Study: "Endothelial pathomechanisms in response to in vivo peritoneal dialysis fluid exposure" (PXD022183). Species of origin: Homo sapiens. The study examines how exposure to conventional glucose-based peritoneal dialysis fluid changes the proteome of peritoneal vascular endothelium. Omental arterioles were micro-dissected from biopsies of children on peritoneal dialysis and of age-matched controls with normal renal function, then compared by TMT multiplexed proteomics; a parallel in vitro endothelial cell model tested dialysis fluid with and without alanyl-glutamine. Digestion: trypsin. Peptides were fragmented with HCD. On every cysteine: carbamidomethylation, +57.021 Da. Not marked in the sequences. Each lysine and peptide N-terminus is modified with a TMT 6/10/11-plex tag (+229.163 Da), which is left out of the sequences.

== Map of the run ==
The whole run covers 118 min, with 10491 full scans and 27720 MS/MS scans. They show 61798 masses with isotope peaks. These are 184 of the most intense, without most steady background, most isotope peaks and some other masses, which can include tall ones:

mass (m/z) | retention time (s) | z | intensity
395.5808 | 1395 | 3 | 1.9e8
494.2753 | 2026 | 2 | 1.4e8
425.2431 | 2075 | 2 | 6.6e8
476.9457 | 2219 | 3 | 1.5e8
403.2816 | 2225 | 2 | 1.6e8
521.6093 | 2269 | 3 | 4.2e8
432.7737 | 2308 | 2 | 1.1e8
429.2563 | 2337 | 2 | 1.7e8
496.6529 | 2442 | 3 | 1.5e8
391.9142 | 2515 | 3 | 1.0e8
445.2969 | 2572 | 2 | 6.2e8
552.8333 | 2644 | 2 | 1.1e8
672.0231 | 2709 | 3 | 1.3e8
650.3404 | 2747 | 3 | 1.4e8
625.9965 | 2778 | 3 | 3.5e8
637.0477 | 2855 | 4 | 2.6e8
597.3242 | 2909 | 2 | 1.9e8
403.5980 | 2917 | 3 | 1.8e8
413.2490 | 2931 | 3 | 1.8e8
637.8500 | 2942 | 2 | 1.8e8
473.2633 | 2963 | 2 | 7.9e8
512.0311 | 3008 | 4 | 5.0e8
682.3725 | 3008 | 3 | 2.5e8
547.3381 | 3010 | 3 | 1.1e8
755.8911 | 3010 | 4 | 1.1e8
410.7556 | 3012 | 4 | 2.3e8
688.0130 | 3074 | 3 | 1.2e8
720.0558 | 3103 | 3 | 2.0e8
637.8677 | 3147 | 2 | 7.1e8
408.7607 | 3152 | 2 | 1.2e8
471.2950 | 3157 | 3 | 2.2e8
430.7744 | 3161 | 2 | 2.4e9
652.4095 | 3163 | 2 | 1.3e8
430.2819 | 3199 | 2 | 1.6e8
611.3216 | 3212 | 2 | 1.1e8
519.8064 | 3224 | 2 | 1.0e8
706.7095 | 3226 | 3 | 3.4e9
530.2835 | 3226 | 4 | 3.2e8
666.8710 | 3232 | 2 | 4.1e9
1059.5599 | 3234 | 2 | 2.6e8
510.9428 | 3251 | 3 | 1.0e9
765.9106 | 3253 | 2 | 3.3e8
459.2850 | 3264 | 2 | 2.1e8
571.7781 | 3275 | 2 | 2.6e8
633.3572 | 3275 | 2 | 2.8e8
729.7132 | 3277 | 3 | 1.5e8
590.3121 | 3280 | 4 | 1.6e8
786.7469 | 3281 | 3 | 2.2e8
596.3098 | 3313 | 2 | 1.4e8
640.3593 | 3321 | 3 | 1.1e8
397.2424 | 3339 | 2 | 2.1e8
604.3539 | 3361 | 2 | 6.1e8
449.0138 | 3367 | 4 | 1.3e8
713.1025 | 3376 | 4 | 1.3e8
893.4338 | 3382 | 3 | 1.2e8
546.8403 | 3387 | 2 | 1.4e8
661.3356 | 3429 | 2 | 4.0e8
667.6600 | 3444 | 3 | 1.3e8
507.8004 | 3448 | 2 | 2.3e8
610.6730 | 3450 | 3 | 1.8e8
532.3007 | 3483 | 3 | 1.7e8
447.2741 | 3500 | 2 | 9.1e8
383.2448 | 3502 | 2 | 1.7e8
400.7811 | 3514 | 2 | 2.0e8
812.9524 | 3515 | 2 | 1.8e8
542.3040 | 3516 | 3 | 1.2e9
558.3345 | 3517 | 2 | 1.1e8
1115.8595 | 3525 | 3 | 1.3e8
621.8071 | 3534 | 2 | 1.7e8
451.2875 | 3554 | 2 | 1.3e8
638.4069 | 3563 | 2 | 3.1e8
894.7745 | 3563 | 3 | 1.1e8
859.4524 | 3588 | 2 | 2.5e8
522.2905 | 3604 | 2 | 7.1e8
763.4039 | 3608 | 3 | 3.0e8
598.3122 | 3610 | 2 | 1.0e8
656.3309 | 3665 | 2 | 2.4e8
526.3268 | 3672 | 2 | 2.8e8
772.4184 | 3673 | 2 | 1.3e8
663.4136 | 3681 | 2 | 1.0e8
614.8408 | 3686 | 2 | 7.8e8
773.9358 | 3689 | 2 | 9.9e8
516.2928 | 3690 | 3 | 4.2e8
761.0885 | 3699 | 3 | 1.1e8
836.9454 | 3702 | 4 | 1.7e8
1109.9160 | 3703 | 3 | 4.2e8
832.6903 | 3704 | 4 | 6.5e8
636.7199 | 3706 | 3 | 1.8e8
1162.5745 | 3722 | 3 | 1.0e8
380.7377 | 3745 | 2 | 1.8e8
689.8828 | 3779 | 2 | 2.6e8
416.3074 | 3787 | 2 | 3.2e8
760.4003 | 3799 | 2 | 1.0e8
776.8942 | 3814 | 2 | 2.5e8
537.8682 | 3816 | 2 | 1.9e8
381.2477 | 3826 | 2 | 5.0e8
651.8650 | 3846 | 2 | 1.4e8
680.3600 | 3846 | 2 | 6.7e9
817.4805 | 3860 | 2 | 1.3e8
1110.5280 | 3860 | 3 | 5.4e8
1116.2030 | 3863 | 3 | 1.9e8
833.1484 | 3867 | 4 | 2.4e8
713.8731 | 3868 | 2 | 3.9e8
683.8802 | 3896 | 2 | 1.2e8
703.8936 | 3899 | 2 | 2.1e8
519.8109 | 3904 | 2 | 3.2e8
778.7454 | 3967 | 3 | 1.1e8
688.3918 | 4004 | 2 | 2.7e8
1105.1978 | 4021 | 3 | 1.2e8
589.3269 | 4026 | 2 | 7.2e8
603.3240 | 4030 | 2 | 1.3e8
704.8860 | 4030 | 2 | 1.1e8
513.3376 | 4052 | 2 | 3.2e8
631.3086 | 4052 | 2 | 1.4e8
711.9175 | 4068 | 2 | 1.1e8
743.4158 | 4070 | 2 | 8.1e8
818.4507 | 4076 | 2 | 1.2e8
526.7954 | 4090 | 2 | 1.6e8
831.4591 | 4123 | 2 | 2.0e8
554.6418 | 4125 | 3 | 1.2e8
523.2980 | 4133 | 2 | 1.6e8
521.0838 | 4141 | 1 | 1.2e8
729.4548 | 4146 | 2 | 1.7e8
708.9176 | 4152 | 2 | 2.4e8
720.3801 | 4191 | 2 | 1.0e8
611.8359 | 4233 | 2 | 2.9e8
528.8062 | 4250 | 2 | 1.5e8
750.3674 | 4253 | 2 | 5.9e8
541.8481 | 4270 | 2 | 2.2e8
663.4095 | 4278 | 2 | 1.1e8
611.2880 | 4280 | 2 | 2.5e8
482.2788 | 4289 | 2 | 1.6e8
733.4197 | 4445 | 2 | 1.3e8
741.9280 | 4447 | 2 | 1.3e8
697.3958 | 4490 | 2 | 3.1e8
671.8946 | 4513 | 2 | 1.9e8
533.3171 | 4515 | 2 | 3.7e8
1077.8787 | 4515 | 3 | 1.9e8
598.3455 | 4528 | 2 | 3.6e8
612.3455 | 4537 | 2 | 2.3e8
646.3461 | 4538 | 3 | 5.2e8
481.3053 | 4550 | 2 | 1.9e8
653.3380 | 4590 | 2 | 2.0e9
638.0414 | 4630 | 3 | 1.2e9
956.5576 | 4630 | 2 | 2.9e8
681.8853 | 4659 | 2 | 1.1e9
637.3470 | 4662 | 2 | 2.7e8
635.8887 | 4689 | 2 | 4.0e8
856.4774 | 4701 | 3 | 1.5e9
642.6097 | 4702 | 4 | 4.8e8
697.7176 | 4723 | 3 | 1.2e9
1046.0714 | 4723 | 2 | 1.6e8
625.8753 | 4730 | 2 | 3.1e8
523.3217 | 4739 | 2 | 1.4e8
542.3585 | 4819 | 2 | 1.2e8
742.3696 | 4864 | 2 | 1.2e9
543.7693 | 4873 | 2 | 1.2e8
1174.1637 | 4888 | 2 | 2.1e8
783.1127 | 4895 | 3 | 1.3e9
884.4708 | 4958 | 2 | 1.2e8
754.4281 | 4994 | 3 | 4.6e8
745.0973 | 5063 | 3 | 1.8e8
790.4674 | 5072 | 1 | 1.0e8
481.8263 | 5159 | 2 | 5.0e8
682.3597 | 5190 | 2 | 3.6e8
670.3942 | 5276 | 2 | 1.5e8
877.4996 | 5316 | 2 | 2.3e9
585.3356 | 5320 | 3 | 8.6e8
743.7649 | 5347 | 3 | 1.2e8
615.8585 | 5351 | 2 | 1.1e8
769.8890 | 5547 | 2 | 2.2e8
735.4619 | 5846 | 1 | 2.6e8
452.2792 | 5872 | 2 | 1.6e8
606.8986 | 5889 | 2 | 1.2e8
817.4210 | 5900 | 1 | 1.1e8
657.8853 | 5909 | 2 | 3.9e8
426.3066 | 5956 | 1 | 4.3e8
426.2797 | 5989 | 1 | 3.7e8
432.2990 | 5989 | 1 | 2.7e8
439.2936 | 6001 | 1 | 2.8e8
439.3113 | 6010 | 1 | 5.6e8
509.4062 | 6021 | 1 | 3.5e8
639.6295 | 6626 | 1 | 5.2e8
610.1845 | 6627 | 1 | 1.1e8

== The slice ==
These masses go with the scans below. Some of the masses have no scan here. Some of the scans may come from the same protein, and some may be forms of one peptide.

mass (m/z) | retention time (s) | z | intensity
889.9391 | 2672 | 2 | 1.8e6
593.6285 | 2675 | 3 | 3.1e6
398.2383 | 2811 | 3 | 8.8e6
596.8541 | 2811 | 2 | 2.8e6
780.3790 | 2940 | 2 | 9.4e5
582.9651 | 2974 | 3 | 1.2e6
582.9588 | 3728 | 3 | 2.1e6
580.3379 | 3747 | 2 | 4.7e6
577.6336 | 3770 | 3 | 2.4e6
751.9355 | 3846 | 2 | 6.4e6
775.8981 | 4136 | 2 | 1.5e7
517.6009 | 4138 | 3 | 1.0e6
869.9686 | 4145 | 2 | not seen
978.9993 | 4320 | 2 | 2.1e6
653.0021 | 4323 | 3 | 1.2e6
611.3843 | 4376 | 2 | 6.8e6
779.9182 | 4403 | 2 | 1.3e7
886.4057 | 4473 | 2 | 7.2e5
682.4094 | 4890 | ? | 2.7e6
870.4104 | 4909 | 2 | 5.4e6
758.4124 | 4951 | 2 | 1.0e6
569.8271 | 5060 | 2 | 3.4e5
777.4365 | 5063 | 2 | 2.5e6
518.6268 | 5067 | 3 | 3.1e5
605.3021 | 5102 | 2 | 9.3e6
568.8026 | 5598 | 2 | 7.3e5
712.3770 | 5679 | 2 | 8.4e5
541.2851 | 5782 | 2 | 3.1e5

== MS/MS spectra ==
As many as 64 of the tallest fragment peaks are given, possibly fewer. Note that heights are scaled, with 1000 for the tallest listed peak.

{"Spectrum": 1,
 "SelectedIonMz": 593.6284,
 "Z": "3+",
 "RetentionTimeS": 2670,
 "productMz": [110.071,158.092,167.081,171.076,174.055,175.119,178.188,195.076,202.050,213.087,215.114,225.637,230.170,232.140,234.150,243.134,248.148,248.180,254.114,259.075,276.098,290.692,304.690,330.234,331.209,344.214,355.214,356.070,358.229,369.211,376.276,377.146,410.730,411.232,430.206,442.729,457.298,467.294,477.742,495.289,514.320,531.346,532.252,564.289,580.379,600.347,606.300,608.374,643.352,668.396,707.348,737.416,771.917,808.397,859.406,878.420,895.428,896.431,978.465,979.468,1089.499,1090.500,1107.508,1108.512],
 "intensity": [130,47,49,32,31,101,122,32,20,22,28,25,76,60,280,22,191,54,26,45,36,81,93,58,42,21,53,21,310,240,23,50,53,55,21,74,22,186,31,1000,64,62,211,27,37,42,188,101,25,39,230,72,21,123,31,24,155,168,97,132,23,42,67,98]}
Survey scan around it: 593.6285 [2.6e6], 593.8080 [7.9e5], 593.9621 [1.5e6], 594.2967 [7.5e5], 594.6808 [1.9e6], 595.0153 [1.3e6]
Interpretation: QHIEM[Oxidation]STTGW[Dioxidation]VGR
Assignment confidence: very likely
Next best: -
From: Dipeptidyl peptidase 4 (DPP4, P27487)
Identified fragments: 110.071 immonium H, 158.092 y1-NH3+, 175.119 y1+, 215.114 y2-NH3+, 230.170 whole tag, 232.140 y2+, 243.134 IE internal, 248.148 b2++, 276.098 GW[Dioxidation] internal, 304.690 b3++, 330.234 a1+, 331.209 y3+, 358.229 b1+, 369.211 b4++, 377.146 TGW[Dioxidation] internal, 442.729 b5++, 467.294 a2+, 495.289 b2+, 532.252 y4-NH3+, 580.379 a3+, 606.300 y5+, 608.374 b3+, 707.348 y6+, 737.416 b4+, 808.397 y7+, 895.428 y8+, 896.431 y8+ M+1, 978.465 y9-CH4SO+, 1107.508 y10-CH4SO+

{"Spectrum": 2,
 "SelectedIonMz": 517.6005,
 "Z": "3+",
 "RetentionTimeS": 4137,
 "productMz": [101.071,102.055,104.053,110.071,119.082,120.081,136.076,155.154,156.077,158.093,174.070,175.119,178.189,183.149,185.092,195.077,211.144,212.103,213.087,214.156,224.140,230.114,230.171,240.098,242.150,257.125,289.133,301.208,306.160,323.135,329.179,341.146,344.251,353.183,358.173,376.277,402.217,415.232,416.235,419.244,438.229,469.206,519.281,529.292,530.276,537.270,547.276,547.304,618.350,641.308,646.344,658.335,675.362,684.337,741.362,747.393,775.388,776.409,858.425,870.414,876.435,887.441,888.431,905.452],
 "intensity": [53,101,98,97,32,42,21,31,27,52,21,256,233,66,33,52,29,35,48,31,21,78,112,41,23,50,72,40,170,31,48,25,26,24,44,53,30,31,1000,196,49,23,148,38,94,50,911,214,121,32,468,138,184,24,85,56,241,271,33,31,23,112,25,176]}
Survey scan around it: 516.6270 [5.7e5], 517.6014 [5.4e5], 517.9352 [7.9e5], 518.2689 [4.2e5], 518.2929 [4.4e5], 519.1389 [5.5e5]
Interpretation: ADMVETQQLMR
Assignment confidence: near certain
Next best: -
From: EH domain-containing protein 2 (EHD2, Q9NZN4)
Identified fragments: 101.071 immonium Q, 102.055 immonium E, 104.053 immonium M, 158.093 y1-NH3+, 175.119 y1+, 212.103 TQ-H2O internal, 214.156 QL-CO internal, 230.114 TQ internal, 230.171 whole tag, 242.150 QL internal, 257.125 QQ internal, 289.133 y2-NH3+, 301.208 b1+, 306.160 y2+, 358.173 TQQ internal, 402.217 y3-NH3+, 416.235 b2+, 419.244 y3+, 519.281 a3+, 529.292 y4-H2O+, 530.276 y4-NH3+, 547.276 b3+, 547.304 y4+, 618.350 a4+, 646.344 b4+, 658.335 y5-NH3+, 675.362 y5+, 747.393 a5+, 775.388 b5+, 776.409 y6+, 858.425 b6-H2O+, 876.435 b6+, 887.441 y7-H2O+, 888.431 y7-NH3+, 905.452 y7+

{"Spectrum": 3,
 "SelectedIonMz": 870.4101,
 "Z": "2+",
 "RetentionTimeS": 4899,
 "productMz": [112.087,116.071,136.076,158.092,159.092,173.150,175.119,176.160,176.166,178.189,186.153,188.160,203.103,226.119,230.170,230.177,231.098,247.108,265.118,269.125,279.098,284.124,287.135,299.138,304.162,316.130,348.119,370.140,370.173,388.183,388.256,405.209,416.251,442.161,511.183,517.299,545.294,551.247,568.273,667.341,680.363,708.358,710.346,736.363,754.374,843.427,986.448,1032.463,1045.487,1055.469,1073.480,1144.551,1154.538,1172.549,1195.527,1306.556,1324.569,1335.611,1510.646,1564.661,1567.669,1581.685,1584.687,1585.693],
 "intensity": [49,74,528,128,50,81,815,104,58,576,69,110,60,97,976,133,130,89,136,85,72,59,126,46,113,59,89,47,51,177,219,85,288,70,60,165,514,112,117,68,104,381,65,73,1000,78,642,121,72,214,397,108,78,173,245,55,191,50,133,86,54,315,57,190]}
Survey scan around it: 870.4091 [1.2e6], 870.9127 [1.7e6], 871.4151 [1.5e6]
Interpretation: WEYYDSVYTER
Assignment confidence: near certain
Next best: -
From: Dipeptidyl peptidase 4 (DPP4, P27487)
Identified fragments: 112.087 immonium R-NH3, 136.076 immonium Y, 158.092 y1-NH3+, 159.092 immonium W, 175.119 y1+, 203.103 TE-CO internal, 230.170 whole tag, 231.098 TE internal, 247.108 YT-H2O internal, 265.118 YT internal, 279.098 YD internal, 287.135 y2-NH3+, 304.162 y2+, 388.183 y3-NH3+, 388.256 a1+, 405.209 y3+, 416.251 b1+, 442.161 YYD internal, 517.299 a2+, 545.294 b2+, 551.247 y4-NH3+, 568.273 y4+, 667.341 y5+, 680.363 a3+, 708.358 b3+, 736.363 y6-H2O+, 754.374 y6+, 986.448 b5+, 1032.463 y8+, 1045.487 a6+, 1055.469 b6-H2O+, 1073.480 b6+, 1144.551 a7+, 1154.538 b7-H2O+, 1172.549 b7+, 1195.527 y9+, 1306.556 y10-H2O+, 1324.569 y10+, 1335.611 b8+

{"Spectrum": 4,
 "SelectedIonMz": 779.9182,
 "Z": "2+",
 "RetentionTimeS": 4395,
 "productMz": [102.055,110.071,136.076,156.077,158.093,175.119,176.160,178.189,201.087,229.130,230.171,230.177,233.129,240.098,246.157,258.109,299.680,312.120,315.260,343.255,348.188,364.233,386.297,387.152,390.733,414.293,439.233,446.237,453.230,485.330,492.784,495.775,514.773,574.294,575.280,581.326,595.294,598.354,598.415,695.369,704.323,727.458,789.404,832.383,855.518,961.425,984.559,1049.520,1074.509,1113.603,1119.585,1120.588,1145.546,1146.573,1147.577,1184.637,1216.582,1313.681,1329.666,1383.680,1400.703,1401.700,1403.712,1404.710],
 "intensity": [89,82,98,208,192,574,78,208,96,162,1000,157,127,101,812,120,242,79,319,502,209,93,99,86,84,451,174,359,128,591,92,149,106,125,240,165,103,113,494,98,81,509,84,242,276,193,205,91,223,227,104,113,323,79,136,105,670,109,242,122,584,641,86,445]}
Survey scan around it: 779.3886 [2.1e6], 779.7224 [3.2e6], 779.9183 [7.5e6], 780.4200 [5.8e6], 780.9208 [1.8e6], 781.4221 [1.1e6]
Interpretation: LAALEQEEAEAR
Assignment confidence: near certain
Next best: -
From: Periplakin (PPL, O60437)
Identified fragments: 102.055 immonium E, 158.093 y1-NH3+, 175.119 y1+, 201.087 EA internal, 229.130 y2-NH3+, 230.171 whole tag, 240.098 EQ-H2O internal, 246.157 y2+, 258.109 EQ internal, 315.260 a1+, 343.255 b1+, 386.297 a2+, 387.152 EQE internal, 414.293 b2+, 446.237 y4+, 485.330 b3+, 575.280 y5+, 598.415 b4+, 704.323 y6+, 727.458 b5+, 832.383 y7+, 855.518 b6+, 961.425 y8+, 984.559 b7+, 1074.509 y9+, 1113.603 b8+, 1145.546 y10+, 1184.637 b9+, 1216.582 y11+, 1313.681 b10+

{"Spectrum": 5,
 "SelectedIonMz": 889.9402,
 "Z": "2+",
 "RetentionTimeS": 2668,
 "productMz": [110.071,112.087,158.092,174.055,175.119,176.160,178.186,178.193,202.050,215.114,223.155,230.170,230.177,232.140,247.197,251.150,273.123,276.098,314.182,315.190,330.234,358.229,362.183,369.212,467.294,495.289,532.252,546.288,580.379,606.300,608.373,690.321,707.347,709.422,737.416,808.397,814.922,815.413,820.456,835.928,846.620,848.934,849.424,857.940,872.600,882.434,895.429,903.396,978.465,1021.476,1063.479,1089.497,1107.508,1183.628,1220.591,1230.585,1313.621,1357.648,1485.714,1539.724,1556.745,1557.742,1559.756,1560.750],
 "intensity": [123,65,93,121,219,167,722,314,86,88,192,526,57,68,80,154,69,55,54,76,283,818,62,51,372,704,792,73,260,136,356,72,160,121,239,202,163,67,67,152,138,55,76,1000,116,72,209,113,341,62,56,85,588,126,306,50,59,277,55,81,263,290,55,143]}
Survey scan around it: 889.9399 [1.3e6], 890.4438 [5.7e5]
Same neutral mass as scan 1, at another charge and at about the same time. The peaks in common include scan 1's b3+, b4+, y1+, y2+, y5+, y6+, y7+ and y8+.
Interpretation: QHIEM[Oxidation]STTGW[Dioxidation]VGR
Assignment confidence: very likely
Next best: -
From: Dipeptidyl peptidase 4 (DPP4, P27487)
Identified fragments: 110.071 immonium H, 112.087 immonium R-NH3, 158.092 y1-NH3+, 175.119 y1+, 215.114 y2-NH3+, 223.155 HI-CO internal, 230.170 whole tag, 232.140 y2+, 251.150 HI internal, 276.098 GW[Dioxidation] internal, 314.182 y3-NH3+, 330.234 a1+, 358.229 b1+, 467.294 a2+, 495.289 b2+, 532.252 y4-NH3+, 580.379 a3+, 606.300 y5+, 608.373 b3+, 690.321 y6-NH3+, 707.347 y6+, 709.422 a4+, 737.416 b4+, 808.397 y7+, 820.456 b5-CH4SO+, 857.940 precursor-CH4SO++, 895.429 y8+, 978.465 y9-CH4SO+, 1107.508 y10-CH4SO+, 1220.591 y11-CH4SO+, 1357.648 y12-CH4SO+

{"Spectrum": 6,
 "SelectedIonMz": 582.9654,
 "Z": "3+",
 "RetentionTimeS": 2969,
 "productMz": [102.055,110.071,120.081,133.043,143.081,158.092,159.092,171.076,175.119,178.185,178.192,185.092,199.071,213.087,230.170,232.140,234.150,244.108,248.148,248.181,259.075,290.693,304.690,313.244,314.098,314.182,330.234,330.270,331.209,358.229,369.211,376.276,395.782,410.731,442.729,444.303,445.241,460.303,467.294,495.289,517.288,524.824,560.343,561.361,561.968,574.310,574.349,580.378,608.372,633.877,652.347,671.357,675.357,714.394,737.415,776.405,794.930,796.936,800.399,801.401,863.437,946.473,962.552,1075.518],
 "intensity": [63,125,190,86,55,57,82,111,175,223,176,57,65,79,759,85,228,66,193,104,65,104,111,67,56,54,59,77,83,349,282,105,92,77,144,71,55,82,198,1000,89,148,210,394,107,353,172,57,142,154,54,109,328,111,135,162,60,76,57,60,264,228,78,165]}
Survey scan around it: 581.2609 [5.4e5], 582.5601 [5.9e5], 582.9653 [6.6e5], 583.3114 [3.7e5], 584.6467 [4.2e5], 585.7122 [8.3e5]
Against scan 1, the neutral mass is about 31.99 Da lighter. Recurring here: that scan's b3+, b3++, b4+, b4++, b5++, y1+, y2+ and y3+. Shifted by that mass: that scan's y5+ to 574.310, y6+ to 675.357, y7+ to 776.405, y8+ to 863.437.
Interpretation: QHIEM[Oxidation]STTGWVGR
Assignment confidence: near certain
Next best: -
From: Dipeptidyl peptidase 4 (DPP4, P27487)
Identified fragments: 102.055 immonium E, 110.071 immonium H, 158.092 y1-NH3+, 159.092 immonium W, 175.119 y1+, 230.170 whole tag, 232.140 y2+, 244.108 GW internal, 248.148 b2++, 304.690 b3++, 314.182 y3-NH3+, 330.234 a1+, 331.209 y3+, 358.229 b1+, 369.211 b4++, 442.729 b5++, 467.294 a2+, 495.289 b2+, 517.288 y4+, 574.310 y5+, 580.378 a3+, 608.372 b3+, 675.357 y6+, 737.415 b4+, 776.405 y7+, 863.437 y8+, 946.473 y9-CH4SO+, 1075.518 y10-CH4SO+

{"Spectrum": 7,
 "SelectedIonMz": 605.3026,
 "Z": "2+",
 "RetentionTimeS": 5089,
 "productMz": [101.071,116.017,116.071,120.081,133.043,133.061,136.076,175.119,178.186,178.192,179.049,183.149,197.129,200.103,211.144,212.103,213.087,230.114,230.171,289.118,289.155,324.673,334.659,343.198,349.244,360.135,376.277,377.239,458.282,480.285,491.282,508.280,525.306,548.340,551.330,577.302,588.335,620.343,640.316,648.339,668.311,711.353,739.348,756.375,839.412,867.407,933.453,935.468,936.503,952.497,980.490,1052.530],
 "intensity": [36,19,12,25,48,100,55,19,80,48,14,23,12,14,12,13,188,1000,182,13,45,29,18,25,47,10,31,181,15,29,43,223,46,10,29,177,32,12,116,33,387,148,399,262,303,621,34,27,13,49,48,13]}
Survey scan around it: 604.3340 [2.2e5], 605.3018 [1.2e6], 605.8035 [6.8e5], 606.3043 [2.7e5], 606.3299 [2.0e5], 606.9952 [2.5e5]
Interpretation: FMCAQLPN
Assignment confidence: near certain
Next best: -
From: EH domain-containing protein 2 (EHD2, Q9NZN4) (or a close relative)
Identified fragments: 101.071 immonium Q, 120.081 immonium F, 133.043 immonium C(cam), 133.061 y1+, 183.149 LP-CO internal, 200.103 AQ internal, 211.144 LP internal, 212.103 y2-H2O+, 213.087 y2-NH3+, 230.114 y2+, 230.171 whole tag, 343.198 y3+, 349.244 a1+, 360.135 CAQ internal, 377.239 b1+, 480.285 a2+, 508.280 b2+, 640.316 a3+, 668.311 b3+, 711.353 a4+, 739.348 b4+, 839.412 a5+, 867.407 b5+, 952.497 a6+, 980.490 b6+

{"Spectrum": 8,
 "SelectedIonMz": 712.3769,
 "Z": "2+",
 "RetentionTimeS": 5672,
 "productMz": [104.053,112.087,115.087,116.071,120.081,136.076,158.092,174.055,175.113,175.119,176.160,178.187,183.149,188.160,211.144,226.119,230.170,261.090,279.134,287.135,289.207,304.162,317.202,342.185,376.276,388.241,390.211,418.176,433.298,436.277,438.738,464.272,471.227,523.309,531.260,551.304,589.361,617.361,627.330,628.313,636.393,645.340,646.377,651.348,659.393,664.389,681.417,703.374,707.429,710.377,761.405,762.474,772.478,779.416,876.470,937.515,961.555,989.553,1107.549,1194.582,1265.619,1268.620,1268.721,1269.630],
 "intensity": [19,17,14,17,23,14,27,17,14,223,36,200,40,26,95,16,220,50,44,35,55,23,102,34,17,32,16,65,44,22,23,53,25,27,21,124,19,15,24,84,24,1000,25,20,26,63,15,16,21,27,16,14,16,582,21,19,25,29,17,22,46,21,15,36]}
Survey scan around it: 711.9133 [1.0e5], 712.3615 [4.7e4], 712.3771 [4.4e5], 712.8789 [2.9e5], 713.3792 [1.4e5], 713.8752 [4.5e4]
Interpretation: SFSLDPLMER
Assignment confidence: near certain
Next best: -
From: Tensin-2 (TNS2, Q63HR2)
Identified fragments: 104.053 immonium M, 112.087 immonium R-NH3, 120.081 immonium F, 158.092 y1-NH3+, 175.119 y1+, 183.149 PL-CO internal, 211.144 PL internal, 230.170 whole tag, 261.090 ME internal, 287.135 y2-NH3+, 289.207 a1+, 304.162 y2+, 317.202 b1+, 342.185 PLM internal, 418.176 y3-NH3+, 436.277 a2+, 464.272 b2+, 471.227 PLME internal, 523.309 a3+, 531.260 y4-NH3+, 551.304 b3+, 627.330 y5-H2O+, 628.313 y5-NH3+, 636.393 a4+, 645.340 y5+, 646.377 b4-H2O+, 664.389 b4+, 703.374 precursor-H2O++, 761.405 b5-H2O+, 779.416 b5+, 876.470 b6+, 961.555 a7+, 989.553 b7+, 1107.549 y9+

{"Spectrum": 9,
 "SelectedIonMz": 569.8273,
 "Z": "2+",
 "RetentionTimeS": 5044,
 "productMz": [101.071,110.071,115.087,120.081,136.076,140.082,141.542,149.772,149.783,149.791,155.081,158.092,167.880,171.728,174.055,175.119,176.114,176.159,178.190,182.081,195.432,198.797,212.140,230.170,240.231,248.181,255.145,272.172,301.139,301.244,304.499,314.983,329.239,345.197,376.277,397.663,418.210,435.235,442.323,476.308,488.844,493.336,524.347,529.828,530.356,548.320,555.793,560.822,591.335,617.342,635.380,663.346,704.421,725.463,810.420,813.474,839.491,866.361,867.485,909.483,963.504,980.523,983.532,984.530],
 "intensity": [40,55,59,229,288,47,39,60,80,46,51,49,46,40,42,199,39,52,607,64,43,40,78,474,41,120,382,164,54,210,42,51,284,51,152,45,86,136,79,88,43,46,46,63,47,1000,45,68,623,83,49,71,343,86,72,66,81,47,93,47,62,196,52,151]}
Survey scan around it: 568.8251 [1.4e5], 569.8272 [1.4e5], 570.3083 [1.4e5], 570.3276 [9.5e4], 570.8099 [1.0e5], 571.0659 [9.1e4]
Interpretation: VFN[Deamidated]LYPR
Assignment confidence: near certain
Next best: -
From: Dihydropyrimidinase-related protein 2 (DPYSL2, Q16555)
Identified fragments: 120.081 immonium F, 136.076 immonium Y, 158.092 y1-NH3+, 175.119 y1+, 230.170 whole tag, 255.145 y2-NH3+, 272.172 y2+, 301.244 a1+, 329.239 b1+, 418.210 y3-NH3+, 435.235 y3+, 476.308 b2+, 548.320 y4+, 560.822 precursor-H2O++, 591.335 b3+, 663.346 y5+, 704.421 b4+, 810.420 y6+, 839.491 a5+, 867.485 b5+

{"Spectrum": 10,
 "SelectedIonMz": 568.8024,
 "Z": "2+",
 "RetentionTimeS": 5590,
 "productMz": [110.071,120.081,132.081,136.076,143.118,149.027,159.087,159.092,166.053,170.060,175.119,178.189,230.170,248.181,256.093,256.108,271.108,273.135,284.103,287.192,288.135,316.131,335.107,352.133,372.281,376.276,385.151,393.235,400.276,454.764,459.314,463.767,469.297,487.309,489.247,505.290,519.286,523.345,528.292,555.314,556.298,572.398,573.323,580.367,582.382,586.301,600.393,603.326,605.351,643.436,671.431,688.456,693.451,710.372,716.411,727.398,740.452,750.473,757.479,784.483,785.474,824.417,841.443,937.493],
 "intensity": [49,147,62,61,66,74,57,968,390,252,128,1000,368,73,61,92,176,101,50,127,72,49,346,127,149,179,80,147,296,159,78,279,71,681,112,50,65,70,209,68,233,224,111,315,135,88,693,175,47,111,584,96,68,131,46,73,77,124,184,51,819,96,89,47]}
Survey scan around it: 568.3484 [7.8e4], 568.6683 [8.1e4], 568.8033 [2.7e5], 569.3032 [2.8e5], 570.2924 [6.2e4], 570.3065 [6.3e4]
Interpretation: GISLANWM[Oxidation]
Assignment confidence: near certain
Next best: -
From: Lysozyme C (LYZ, P61626)
Identified fragments: 159.092 immonium W, 166.053 y1+, 230.170 whole tag, 287.192 b1+, 288.135 y2-CH4SO+, 352.133 y2+, 372.281 a2+, 400.276 b2+, 459.314 a3+, 469.297 b3-H2O+, 487.309 b3+, 572.398 a4+, 582.382 b4-H2O+, 586.301 y5-CH4SO+, 600.393 b4+, 643.436 a5+, 671.431 b5+, 757.479 a6+, 785.474 b6+

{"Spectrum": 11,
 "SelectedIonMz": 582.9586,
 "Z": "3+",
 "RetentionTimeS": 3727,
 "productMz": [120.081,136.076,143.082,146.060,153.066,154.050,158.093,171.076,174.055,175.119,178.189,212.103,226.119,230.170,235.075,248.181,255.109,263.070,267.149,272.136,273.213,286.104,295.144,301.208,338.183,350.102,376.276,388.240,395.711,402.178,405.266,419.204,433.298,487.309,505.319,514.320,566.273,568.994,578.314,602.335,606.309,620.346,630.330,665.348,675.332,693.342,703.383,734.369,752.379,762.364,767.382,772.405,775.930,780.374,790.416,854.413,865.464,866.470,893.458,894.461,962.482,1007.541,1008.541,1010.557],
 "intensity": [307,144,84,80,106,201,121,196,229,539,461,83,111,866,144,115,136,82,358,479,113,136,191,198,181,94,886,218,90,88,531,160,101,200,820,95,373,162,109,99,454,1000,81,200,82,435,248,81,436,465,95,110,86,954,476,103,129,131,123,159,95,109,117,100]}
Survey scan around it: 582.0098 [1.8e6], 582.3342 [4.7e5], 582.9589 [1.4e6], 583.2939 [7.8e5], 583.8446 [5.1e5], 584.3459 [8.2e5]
Interpretation: ASW[Dioxidation]SSLSM[Oxidation]DEK
Assignment confidence: very likely
Next best: -
From: Cytochrome c oxidase subunit 4 isoform 1, mitochondrial (COX4I1, P13073)
Identified fragments: 230.170 whole tag, 235.075 SM[Oxidation] internal, 263.070 M[Oxidation]D internal, 273.213 a1+, 301.208 b1+, 350.102 SM[Oxidation]D internal, 376.276 y1+, 388.240 b2+, 487.309 y2-H2O+, 505.319 y2+, 578.314 a3+, 602.335 y3-H2O+, 606.309 b3+, 620.346 y3+, 665.348 a4+, 675.332 b4-H2O+, 693.342 b4+, 703.383 y4-CH4SO+, 752.379 a5+, 762.364 b5-H2O+, 767.382 y4+, 780.374 b5+, 790.416 y5-CH4SO+, 854.413 y5+, 865.464 a6+, 866.470 a6+ M+1, 893.458 b6+, 962.482 b7-H2O+

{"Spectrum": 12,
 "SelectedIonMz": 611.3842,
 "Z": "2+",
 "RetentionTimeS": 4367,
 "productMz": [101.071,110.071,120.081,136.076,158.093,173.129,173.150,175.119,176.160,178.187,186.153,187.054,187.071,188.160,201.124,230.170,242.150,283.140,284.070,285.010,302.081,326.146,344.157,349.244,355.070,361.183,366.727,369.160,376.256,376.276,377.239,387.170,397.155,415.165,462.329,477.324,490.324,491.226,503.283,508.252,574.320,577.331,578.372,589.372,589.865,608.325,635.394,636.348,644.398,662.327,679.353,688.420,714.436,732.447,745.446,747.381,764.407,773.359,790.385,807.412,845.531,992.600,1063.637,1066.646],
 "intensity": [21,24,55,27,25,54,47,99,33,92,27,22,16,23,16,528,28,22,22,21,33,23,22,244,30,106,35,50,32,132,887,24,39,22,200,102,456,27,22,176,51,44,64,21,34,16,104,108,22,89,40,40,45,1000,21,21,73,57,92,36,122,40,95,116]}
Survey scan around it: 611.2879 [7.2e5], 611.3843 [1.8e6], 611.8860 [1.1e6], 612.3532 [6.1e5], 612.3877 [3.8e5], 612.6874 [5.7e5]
Interpretation: FIPGTTK
Assignment confidence: near certain
Next best: -
From: Mitochondrial inner membrane protein Mpv17 (MPV17, P39210)
Identified fragments: 120.081 immonium F, 230.170 whole tag, 349.244 a1+, 366.727 y5++, 376.276 y1+, 377.239 b1+, 462.329 a2+, 477.324 y2+, 490.324 b2+, 578.372 y3+, 635.394 y4+, 644.398 b4+, 714.436 y5-H2O+, 732.447 y5+, 745.446 b5+, 845.531 y6+

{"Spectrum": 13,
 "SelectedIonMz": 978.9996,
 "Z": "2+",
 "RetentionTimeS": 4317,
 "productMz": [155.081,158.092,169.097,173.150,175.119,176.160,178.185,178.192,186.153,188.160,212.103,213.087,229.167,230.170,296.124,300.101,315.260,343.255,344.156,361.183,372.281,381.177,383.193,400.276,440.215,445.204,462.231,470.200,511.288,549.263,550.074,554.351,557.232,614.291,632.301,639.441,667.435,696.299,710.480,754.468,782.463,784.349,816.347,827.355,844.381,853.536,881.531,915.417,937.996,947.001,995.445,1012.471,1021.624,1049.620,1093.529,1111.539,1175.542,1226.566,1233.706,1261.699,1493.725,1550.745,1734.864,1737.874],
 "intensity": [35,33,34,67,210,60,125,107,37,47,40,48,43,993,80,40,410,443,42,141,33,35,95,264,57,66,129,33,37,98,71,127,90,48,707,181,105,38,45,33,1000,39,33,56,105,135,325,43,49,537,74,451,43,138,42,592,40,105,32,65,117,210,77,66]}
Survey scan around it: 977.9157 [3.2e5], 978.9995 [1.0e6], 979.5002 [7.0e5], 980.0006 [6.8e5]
Interpretation: IGPGIDVPAPDM[Oxidation]STGER
Assignment confidence: near certain
Next best: -
From: Glutamate dehydrogenase 1, mitochondrial (GLUD1, P00367)
Identified fragments: 158.092 y1-NH3+, 175.119 y1+, 212.103 GPG internal, 230.170 whole tag, 315.260 a1+, 343.255 b1+, 344.156 y3-NH3+, 361.183 y3+, 372.281 a2+, 381.177 PAPD internal, 383.193 PGID internal, 400.276 b2+, 445.204 y4-NH3+, 462.231 y4+, 549.263 y5+, 554.351 b4+, 632.301 y6-CH4SO+, 639.441 a5+, 667.435 b5+, 696.299 y6+, 754.468 a6+, 782.463 b6+, 844.381 y8-CH4SO+, 853.536 a7+, 881.531 b7+, 915.417 y9-CH4SO+, 947.001 precursor-CH4SO++, 1012.471 y10-CH4SO+, 1021.624 a9+, 1049.620 b9+, 1111.539 y11-CH4SO+, 1175.542 y11+, 1226.566 y12-CH4SO+, 1233.706 a11+, 1261.699 b11+, 1493.725 y15-CH4SO+, 1550.745 y16-CH4SO+

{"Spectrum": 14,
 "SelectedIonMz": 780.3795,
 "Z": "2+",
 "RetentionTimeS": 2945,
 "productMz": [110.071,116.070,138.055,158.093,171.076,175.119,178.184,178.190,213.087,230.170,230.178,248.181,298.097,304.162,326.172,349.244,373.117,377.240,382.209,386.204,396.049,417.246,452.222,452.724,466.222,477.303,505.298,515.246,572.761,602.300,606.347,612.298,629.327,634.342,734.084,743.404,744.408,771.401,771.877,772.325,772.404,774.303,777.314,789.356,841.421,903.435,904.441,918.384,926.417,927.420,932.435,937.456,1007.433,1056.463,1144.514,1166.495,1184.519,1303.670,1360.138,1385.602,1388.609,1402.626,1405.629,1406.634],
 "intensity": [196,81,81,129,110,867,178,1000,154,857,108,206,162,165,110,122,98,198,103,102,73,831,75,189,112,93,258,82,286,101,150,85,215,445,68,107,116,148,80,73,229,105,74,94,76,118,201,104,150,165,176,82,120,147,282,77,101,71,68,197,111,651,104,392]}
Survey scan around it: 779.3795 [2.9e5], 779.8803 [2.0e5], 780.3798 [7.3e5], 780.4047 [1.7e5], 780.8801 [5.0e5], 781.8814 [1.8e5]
Interpretation: FQEHCPDLER
Assignment confidence: near certain
Next best: -
From: Periplakin (PPL, O60437)
Identified fragments: 110.071 immonium H, 158.093 y1-NH3+, 175.119 y1+, 230.170 whole tag, 304.162 y2+, 326.172 PDL internal, 349.244 a1+, 373.117 CPD internal, 377.240 b1+, 417.246 y3+, 466.222 b5++, 477.303 a2+, 505.298 b2+, 515.246 y4-NH3+, 606.347 a3+, 612.298 y5-NH3+, 629.327 y5+, 634.342 b3+, 743.404 a4+, 771.401 b4+, 772.325 y6-NH3+, 789.356 y6+, 926.417 y7+, 927.420 y7+ M+1, 1166.495 y9-NH3+

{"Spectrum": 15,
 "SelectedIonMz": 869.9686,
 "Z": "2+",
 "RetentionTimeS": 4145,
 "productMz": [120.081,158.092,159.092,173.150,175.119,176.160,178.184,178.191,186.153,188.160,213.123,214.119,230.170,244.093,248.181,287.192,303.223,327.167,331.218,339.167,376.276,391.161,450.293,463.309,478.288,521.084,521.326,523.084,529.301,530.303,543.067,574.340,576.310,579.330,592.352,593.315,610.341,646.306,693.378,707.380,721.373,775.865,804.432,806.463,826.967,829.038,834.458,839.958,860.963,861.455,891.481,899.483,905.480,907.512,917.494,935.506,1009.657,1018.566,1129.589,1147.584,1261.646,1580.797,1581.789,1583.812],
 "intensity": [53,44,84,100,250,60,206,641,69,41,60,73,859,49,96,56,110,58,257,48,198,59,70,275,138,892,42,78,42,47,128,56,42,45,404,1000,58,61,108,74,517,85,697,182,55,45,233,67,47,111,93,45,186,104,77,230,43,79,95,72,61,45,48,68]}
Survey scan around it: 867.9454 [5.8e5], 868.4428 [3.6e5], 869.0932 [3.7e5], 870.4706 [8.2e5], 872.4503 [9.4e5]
Interpretation: TFDQLTPDESK
Assignment confidence: near certain
Next best: -
From: Reticulocalbin-1 (RCN1, Q15293)
Identified fragments: 120.081 immonium F, 230.170 whole tag, 244.093 DQ internal, 303.223 a1+, 331.218 b1+, 376.276 y1+, 391.161 FDQ internal, 450.293 a2+, 463.309 y2+, 478.288 b2+, 574.340 y3-H2O+, 592.352 y3+, 593.315 b3+, 693.378 a4+, 707.380 y4+, 721.373 b4+, 804.432 y5+, 806.463 a5+, 834.458 b5+, 860.963 precursor-H2O++, 861.455 precursor-NH3++, 905.480 y6+, 907.512 a6+, 917.494 b6-H2O+, 935.506 b6+, 1018.566 y7+, 1147.584 b8+, 1261.646 y9+

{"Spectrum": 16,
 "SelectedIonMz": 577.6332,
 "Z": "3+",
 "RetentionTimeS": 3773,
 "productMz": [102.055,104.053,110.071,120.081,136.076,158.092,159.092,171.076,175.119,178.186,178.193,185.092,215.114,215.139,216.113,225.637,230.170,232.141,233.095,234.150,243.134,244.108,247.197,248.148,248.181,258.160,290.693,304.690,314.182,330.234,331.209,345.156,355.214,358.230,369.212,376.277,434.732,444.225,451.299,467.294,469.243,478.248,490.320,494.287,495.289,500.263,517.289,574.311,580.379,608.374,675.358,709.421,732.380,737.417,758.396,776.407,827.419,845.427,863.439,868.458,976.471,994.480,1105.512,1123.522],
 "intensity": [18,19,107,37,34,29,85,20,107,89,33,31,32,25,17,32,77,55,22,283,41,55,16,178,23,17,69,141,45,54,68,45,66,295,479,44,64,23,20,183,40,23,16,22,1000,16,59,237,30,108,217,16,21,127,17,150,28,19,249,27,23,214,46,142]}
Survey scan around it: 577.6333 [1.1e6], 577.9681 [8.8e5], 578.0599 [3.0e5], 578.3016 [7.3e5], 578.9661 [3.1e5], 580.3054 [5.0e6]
Compared with scan 6, this peptide measures about 16.00 Da lighter. Shared peaks include that scan's y1+, y2+, y3+, y4+, y5+, y6+, y7+ and y8+. Moved by the same mass, divided by the ion's charge: scan 6's b5++ to 434.732.
Interpretation: QHIEMSTTGWVGR
Assignment confidence: near certain
Next best: -
From: Dipeptidyl peptidase 4 (DPP4, P27487)
Identified fragments: 102.055 immonium E, 104.053 immonium M, 110.071 immonium H, 158.092 y1-NH3+, 159.092 immonium W, 175.119 y1+, 215.114 y2-NH3+, 215.139 IE-CO internal, 216.113 GW-CO internal, 230.170 whole tag, 232.141 y2+, 243.134 IE internal, 244.108 GW internal, 248.148 b2++, 304.690 b3++, 314.182 y3-NH3+, 330.234 a1+, 331.209 y3+, 345.156 TGW internal, 358.230 b1+, 369.212 b4++, 434.732 b5++, 444.225 TGWV internal, 467.294 a2+, 469.243 b6-H2O++, 478.248 b6++, 495.289 b2+, 500.263 y4-NH3+, 517.289 y4+, 574.311 y5+, 580.379 a3+, 608.374 b3+, 675.358 y6+, 709.421 a4+, 737.417 b4+, 758.396 y7-H2O+, 776.407 y7+, 845.427 y8-H2O+, 863.439 y8+, 868.458 b5+, 976.471 y9-H2O+, 994.480 y9+, 1105.512 y10-H2O+, 1123.522 y10+

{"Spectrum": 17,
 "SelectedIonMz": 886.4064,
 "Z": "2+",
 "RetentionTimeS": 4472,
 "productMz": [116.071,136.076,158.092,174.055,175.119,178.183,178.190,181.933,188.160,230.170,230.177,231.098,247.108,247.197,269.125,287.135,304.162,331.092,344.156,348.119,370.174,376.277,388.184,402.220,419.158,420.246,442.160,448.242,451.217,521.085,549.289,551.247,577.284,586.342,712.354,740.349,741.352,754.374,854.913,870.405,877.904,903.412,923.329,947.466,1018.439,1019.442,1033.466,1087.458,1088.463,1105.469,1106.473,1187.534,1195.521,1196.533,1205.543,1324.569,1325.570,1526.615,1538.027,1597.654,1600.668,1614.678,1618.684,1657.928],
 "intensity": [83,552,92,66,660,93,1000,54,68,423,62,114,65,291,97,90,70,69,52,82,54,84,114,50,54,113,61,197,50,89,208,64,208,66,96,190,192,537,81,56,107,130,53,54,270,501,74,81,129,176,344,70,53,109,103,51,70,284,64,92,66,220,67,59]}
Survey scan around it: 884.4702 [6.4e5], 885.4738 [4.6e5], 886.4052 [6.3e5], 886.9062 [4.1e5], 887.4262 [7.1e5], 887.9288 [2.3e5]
Relative to scan 3, the neutral mass is about 31.99 Da heavier. Recurring here: that scan's y1+, y2+, y6+, y9+ and y10+. Moved by the same mass: scan 3's b1+ to 448.242, b2+ to 577.284, b3+ to 740.349, b5+ to 1018.439, b6+ to 1105.469.
Interpretation: W[Dioxidation]EYYDSVYTER
Assignment confidence: very likely
Next best: -
From: Dipeptidyl peptidase 4 (DPP4, P27487)
Identified fragments: 136.076 immonium Y, 158.092 y1-NH3+, 175.119 y1+, 230.170 whole tag, 231.098 TE internal, 287.135 y2-NH3+, 304.162 y2+, 388.184 y3-NH3+, 420.246 a1+, 442.160 YYD internal, 448.242 b1+, 451.217 SVYT internal, 549.289 a2+, 551.247 y4-NH3+, 577.284 b2+, 712.354 a3+, 740.349 b3+, 754.374 y6+, 903.412 b4+, 1018.439 b5+, 1087.458 b6-H2O+, 1105.469 b6+, 1195.521 y9+, 1324.569 y10+, 1325.570 y10+ M+1

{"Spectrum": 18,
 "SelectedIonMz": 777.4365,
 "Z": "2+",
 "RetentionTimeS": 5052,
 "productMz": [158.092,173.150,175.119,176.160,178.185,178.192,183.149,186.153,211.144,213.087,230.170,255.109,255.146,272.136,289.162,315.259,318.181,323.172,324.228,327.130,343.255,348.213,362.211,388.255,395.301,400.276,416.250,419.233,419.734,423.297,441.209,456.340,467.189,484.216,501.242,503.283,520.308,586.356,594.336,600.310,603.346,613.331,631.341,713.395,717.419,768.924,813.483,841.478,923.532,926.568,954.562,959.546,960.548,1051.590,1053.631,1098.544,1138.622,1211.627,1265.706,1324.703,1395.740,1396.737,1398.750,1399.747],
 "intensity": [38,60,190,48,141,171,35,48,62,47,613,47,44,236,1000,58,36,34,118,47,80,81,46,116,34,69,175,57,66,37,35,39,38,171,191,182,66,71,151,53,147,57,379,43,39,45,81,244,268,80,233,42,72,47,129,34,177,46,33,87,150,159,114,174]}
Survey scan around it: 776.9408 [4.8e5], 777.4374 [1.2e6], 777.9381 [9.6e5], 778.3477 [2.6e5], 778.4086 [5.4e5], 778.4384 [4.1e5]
Interpretation: WSQPLLVPDNR
Assignment confidence: near certain
Next best: -
From: EH domain-containing protein 2 (EHD2, Q9NZN4)
Identified fragments: 158.092 y1-NH3+, 175.119 y1+, 183.149 PL-CO internal, 211.144 PL internal, 213.087 PD internal, 230.170 whole tag, 272.136 y2-NH3+, 289.162 y2+, 324.228 PLL internal, 327.130 PDN internal, 388.255 a1+, 416.250 b1+, 423.297 PLLV internal, 484.216 y4-NH3+, 501.242 y4+, 503.283 b2+, 600.310 y5+, 603.346 a3+, 613.331 b3-H2O+, 631.341 b3+, 713.395 y6+, 768.924 precursor-NH3++, 813.483 a5+, 841.478 b5+, 923.532 y8+, 926.568 a6+, 954.562 b6+, 1051.590 y9+, 1053.631 b7+, 1138.622 y10+, 1265.706 b9+

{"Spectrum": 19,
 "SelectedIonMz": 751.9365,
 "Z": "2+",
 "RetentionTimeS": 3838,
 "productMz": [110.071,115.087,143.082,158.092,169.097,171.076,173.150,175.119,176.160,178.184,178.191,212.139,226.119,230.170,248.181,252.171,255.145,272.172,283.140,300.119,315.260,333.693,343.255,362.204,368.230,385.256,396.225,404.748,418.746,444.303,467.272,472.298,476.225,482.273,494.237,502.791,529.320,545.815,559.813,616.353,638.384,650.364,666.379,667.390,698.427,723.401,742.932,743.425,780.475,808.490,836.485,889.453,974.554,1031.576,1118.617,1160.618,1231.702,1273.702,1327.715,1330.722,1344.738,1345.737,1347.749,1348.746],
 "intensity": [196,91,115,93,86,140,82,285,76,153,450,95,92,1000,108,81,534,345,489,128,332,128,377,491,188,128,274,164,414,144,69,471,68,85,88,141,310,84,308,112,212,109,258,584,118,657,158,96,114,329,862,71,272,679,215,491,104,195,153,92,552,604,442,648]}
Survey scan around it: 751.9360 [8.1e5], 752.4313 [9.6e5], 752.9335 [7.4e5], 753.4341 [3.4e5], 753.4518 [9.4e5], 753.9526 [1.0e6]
Interpretation: LEGHGLPANLPR
Assignment confidence: near certain
Next best: -
From: EH domain-containing protein 2 (EHD2, Q9NZN4)
Identified fragments: 110.071 immonium H, 158.092 y1-NH3+, 169.097 PA internal, 175.119 y1+, 230.170 whole tag, 255.145 y2-NH3+, 272.172 y2+, 283.140 PAN internal, 315.260 a1+, 343.255 b1+, 368.230 y3-NH3+, 385.256 y3+, 396.225 LPAN internal, 418.746 b6++, 444.303 a2+, 467.272 b7++, 472.298 b2+, 482.273 y4-NH3+, 502.791 b8++, 529.320 b3+, 559.813 b9++, 616.353 b10++, 638.384 a4+, 650.364 y6-NH3+, 666.379 b4+, 667.390 y6+, 723.401 b5+, 742.932 precursor-H2O++, 743.425 precursor-NH3++, 780.475 y7+, 808.490 a6+, 836.485 b6+, 974.554 y9+, 1031.576 y10+, 1118.617 b9+, 1160.618 y11+, 1231.702 b10+

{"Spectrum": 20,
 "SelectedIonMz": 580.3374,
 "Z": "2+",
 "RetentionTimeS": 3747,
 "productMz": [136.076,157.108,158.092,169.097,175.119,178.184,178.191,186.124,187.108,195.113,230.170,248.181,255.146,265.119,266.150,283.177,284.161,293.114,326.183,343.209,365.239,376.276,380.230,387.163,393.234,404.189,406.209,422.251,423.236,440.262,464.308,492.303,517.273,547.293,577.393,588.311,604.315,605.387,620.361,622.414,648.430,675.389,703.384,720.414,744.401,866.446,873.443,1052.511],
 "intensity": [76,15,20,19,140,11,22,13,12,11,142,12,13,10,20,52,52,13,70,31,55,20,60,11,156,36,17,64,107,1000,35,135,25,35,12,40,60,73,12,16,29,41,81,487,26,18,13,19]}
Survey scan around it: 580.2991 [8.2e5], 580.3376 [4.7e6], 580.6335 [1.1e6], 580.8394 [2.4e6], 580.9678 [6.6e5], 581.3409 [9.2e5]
Interpretation: YVLDPPAR
Assignment confidence: near certain
Next best: -
From: Valine--tRNA ligase (VARS1, P26640)
Identified fragments: 136.076 immonium Y, 157.108 y1-H2O+, 158.092 y1-NH3+, 169.097 PA internal, 175.119 y1+, 195.113 PP internal, 230.170 whole tag, 266.150 PPA internal, 326.183 y3-NH3+, 343.209 y3+, 365.239 a1+, 393.234 b1+, 422.251 y4-H2O+, 423.236 y4-NH3+, 440.262 y4+, 464.308 a2+, 492.303 b2+, 577.393 a3+, 605.387 b3+, 720.414 b4+

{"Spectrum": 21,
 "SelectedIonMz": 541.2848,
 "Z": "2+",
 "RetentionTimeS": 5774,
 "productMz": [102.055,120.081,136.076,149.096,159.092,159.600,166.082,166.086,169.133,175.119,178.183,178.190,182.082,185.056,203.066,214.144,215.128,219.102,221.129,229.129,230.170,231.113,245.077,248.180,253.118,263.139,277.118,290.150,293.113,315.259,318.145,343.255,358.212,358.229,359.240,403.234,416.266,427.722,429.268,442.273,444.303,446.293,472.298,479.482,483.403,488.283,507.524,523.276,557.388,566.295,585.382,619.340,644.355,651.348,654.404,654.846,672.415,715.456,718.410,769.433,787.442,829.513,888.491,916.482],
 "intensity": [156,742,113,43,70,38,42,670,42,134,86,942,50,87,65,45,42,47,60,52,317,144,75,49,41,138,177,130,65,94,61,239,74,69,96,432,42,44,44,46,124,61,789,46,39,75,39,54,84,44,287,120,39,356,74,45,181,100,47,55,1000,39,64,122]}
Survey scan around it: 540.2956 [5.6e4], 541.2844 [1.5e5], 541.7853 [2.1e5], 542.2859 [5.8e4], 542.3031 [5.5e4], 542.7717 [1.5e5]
Interpretation: LEISDEF
Assignment confidence: near certain
Next best: -
From: EH domain-containing protein 2 (EHD2, Q9NZN4) (or a close relative)
Identified fragments: 102.055 immonium E, 120.081 immonium F, 166.086 y1+, 185.056 SD-H2O internal, 203.066 SD internal, 230.170 whole tag, 245.077 DE internal, 277.118 y2-H2O+, 315.259 a1+, 343.255 b1+, 444.303 a2+, 472.298 b2+, 557.388 a3+, 585.382 b3+, 654.404 b4-H2O+, 672.415 b4+, 769.433 b5-H2O+, 787.442 b5+, 888.491 a6+, 916.482 b6+

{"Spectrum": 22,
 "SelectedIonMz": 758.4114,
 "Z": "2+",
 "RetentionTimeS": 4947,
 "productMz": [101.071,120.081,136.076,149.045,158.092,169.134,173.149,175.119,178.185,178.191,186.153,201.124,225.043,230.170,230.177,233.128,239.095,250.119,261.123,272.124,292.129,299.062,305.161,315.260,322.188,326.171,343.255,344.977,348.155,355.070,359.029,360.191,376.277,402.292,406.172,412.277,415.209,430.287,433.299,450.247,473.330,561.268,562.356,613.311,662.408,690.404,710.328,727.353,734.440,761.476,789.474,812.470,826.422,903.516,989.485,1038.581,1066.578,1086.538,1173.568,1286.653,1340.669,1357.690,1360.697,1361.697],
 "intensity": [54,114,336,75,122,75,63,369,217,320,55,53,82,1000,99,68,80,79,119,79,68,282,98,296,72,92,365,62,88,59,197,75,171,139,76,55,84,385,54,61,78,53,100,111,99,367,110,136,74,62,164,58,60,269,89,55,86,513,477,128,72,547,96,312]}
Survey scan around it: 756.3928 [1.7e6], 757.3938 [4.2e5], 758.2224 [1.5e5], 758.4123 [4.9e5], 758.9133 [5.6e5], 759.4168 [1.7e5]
Interpretation: LSPYVNYQFR
Assignment confidence: near certain
Next best: -
From: Neurofascin (NFASC, O94856)
Identified fragments: 101.071 immonium Q, 120.081 immonium F, 136.076 immonium Y, 158.092 y1-NH3+, 175.119 y1+, 230.170 whole tag, 233.128 PY-CO internal, 261.123 PY internal, 292.129 YQ internal, 305.161 y2-NH3+, 315.260 a1+, 322.188 y2+, 343.255 b1+, 348.155 SPY internal, 360.191 PYV internal, 402.292 a2+, 406.172 NYQ internal, 412.277 b2-H2O+, 430.287 b2+, 450.247 y3+, 613.311 y4+, 662.408 a4+, 690.404 b4+, 710.328 y5-NH3+, 727.353 y5+, 761.476 a5+, 789.474 b5+, 826.422 y6+, 903.516 b6+, 989.485 y7+, 1038.581 a7+, 1066.578 b7+, 1086.538 y8+, 1173.568 y9+

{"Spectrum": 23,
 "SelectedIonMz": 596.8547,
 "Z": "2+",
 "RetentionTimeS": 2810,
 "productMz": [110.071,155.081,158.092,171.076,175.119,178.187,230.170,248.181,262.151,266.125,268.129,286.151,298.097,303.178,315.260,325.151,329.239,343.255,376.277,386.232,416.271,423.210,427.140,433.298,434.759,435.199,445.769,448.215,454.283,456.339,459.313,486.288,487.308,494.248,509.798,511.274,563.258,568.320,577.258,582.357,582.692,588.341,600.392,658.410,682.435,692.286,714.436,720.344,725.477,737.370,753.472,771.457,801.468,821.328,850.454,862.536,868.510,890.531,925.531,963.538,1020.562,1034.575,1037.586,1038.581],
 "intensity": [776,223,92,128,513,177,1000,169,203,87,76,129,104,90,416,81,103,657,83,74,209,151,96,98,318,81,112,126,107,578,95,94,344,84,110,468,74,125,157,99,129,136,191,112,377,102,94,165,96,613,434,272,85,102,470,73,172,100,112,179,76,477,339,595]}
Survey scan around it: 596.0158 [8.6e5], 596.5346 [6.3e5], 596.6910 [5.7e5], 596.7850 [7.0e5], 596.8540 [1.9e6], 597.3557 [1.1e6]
Interpretation: ILPEAHQR
Assignment confidence: near certain
Next best: -
From: Valine--tRNA ligase (VARS1, P26640)
Identified fragments: 110.071 immonium H, 158.092 y1-NH3+, 175.119 y1+, 230.170 whole tag, 266.125 HQ internal, 286.151 y2-NH3+, 303.178 y2+, 315.260 a1+, 343.255 b1+, 423.210 y3-NH3+, 435.199 PEAH internal, 445.769 b6++, 456.339 b2+, 494.248 y4-NH3+, 509.798 b7++, 511.274 y4+, 563.258 PEAHQ internal, 588.341 precursor-NH3++, 682.435 b4+, 720.344 y6-NH3+, 725.477 a5+, 737.370 y6+, 753.472 b5+, 850.454 y7+, 862.536 a6+, 890.531 b6+

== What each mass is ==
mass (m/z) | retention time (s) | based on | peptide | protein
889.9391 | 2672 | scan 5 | QHIEM[Oxidation]STTGW[Dioxidation]VGR | DPP4
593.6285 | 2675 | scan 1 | QHIEM[Oxidation]STTGW[Dioxidation]VGR | DPP4
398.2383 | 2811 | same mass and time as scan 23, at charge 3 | ILPEAHQR | VARS1
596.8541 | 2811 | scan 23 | ILPEAHQR | VARS1
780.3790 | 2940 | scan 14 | FQEHCPDLER | PPL
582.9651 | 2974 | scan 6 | QHIEM[Oxidation]STTGWVGR | DPP4
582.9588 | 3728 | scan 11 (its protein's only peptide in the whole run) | ASW[Dioxidation]SSLSM[Oxidation]DEK | COX4I1 (rests on one peptide)
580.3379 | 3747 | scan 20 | YVLDPPAR | VARS1
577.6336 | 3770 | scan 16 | QHIEMSTTGWVGR | DPP4
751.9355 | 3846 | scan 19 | LEGHGLPANLPR | EHD2
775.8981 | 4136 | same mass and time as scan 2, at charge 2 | ADMVETQQLMR | EHD2
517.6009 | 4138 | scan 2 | ADMVETQQLMR | EHD2
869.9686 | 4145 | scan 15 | TFDQLTPDESK | RCN1
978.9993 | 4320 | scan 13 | IGPGIDVPAPDM[Oxidation]STGER | GLUD1
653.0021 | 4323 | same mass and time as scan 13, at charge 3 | IGPGIDVPAPDM[Oxidation]STGER | GLUD1
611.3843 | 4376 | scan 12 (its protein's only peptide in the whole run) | FIPGTTK | MPV17 (rests on one peptide)
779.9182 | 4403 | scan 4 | LAALEQEEAEAR | PPL
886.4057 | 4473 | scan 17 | W[Dioxidation]EYYDSVYTER | DPP4
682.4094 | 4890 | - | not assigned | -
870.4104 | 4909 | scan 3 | WEYYDSVYTER | DPP4
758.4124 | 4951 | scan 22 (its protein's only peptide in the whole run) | LSPYVNYQFR | NFASC (rests on one peptide)
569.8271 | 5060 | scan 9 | VFN[Deamidated]LYPR | DPYSL2
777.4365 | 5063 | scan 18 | WSQPLLVPDNR | EHD2
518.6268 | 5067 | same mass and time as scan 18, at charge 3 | WSQPLLVPDNR | EHD2
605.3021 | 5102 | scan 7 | FMCAQLPN | EHD2 (or a close relative)
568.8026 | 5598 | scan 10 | GISLANWM[Oxidation] | LYZ
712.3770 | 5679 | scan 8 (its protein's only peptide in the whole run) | SFSLDPLMER | TNS2 (rests on one peptide)
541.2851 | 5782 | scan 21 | LEISDEF | EHD2 (or a close relative)

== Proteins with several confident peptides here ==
- Scans 1, 3, 5, 6, 16 and 17: 2 peptides of Dipeptidyl peptidase 4 (DPP4, P27487). These scans cover residues 344-356 and 659-669 of its 766 residues.
- Scans 2, 7, 18, 19 and 21: 5 peptides of EH domain-containing protein 2 (EHD2, Q9NZN4). These scans cover residues 136-143, 194-200, 221-231, 258-268 and 517-528 of its 543 residues. 2 of the peptides could also come from a close relative.
- Scans 4 and 14: 2 peptides of Periplakin (PPL, O60437). These scans cover residues 690-699 and 1427-1438 of its 1756 residues.
- Scans 20 and 23: 2 peptides of Valine--tRNA ligase (VARS1, P26640). These scans cover residues 174-181 and 700-707 of its 1264 residues.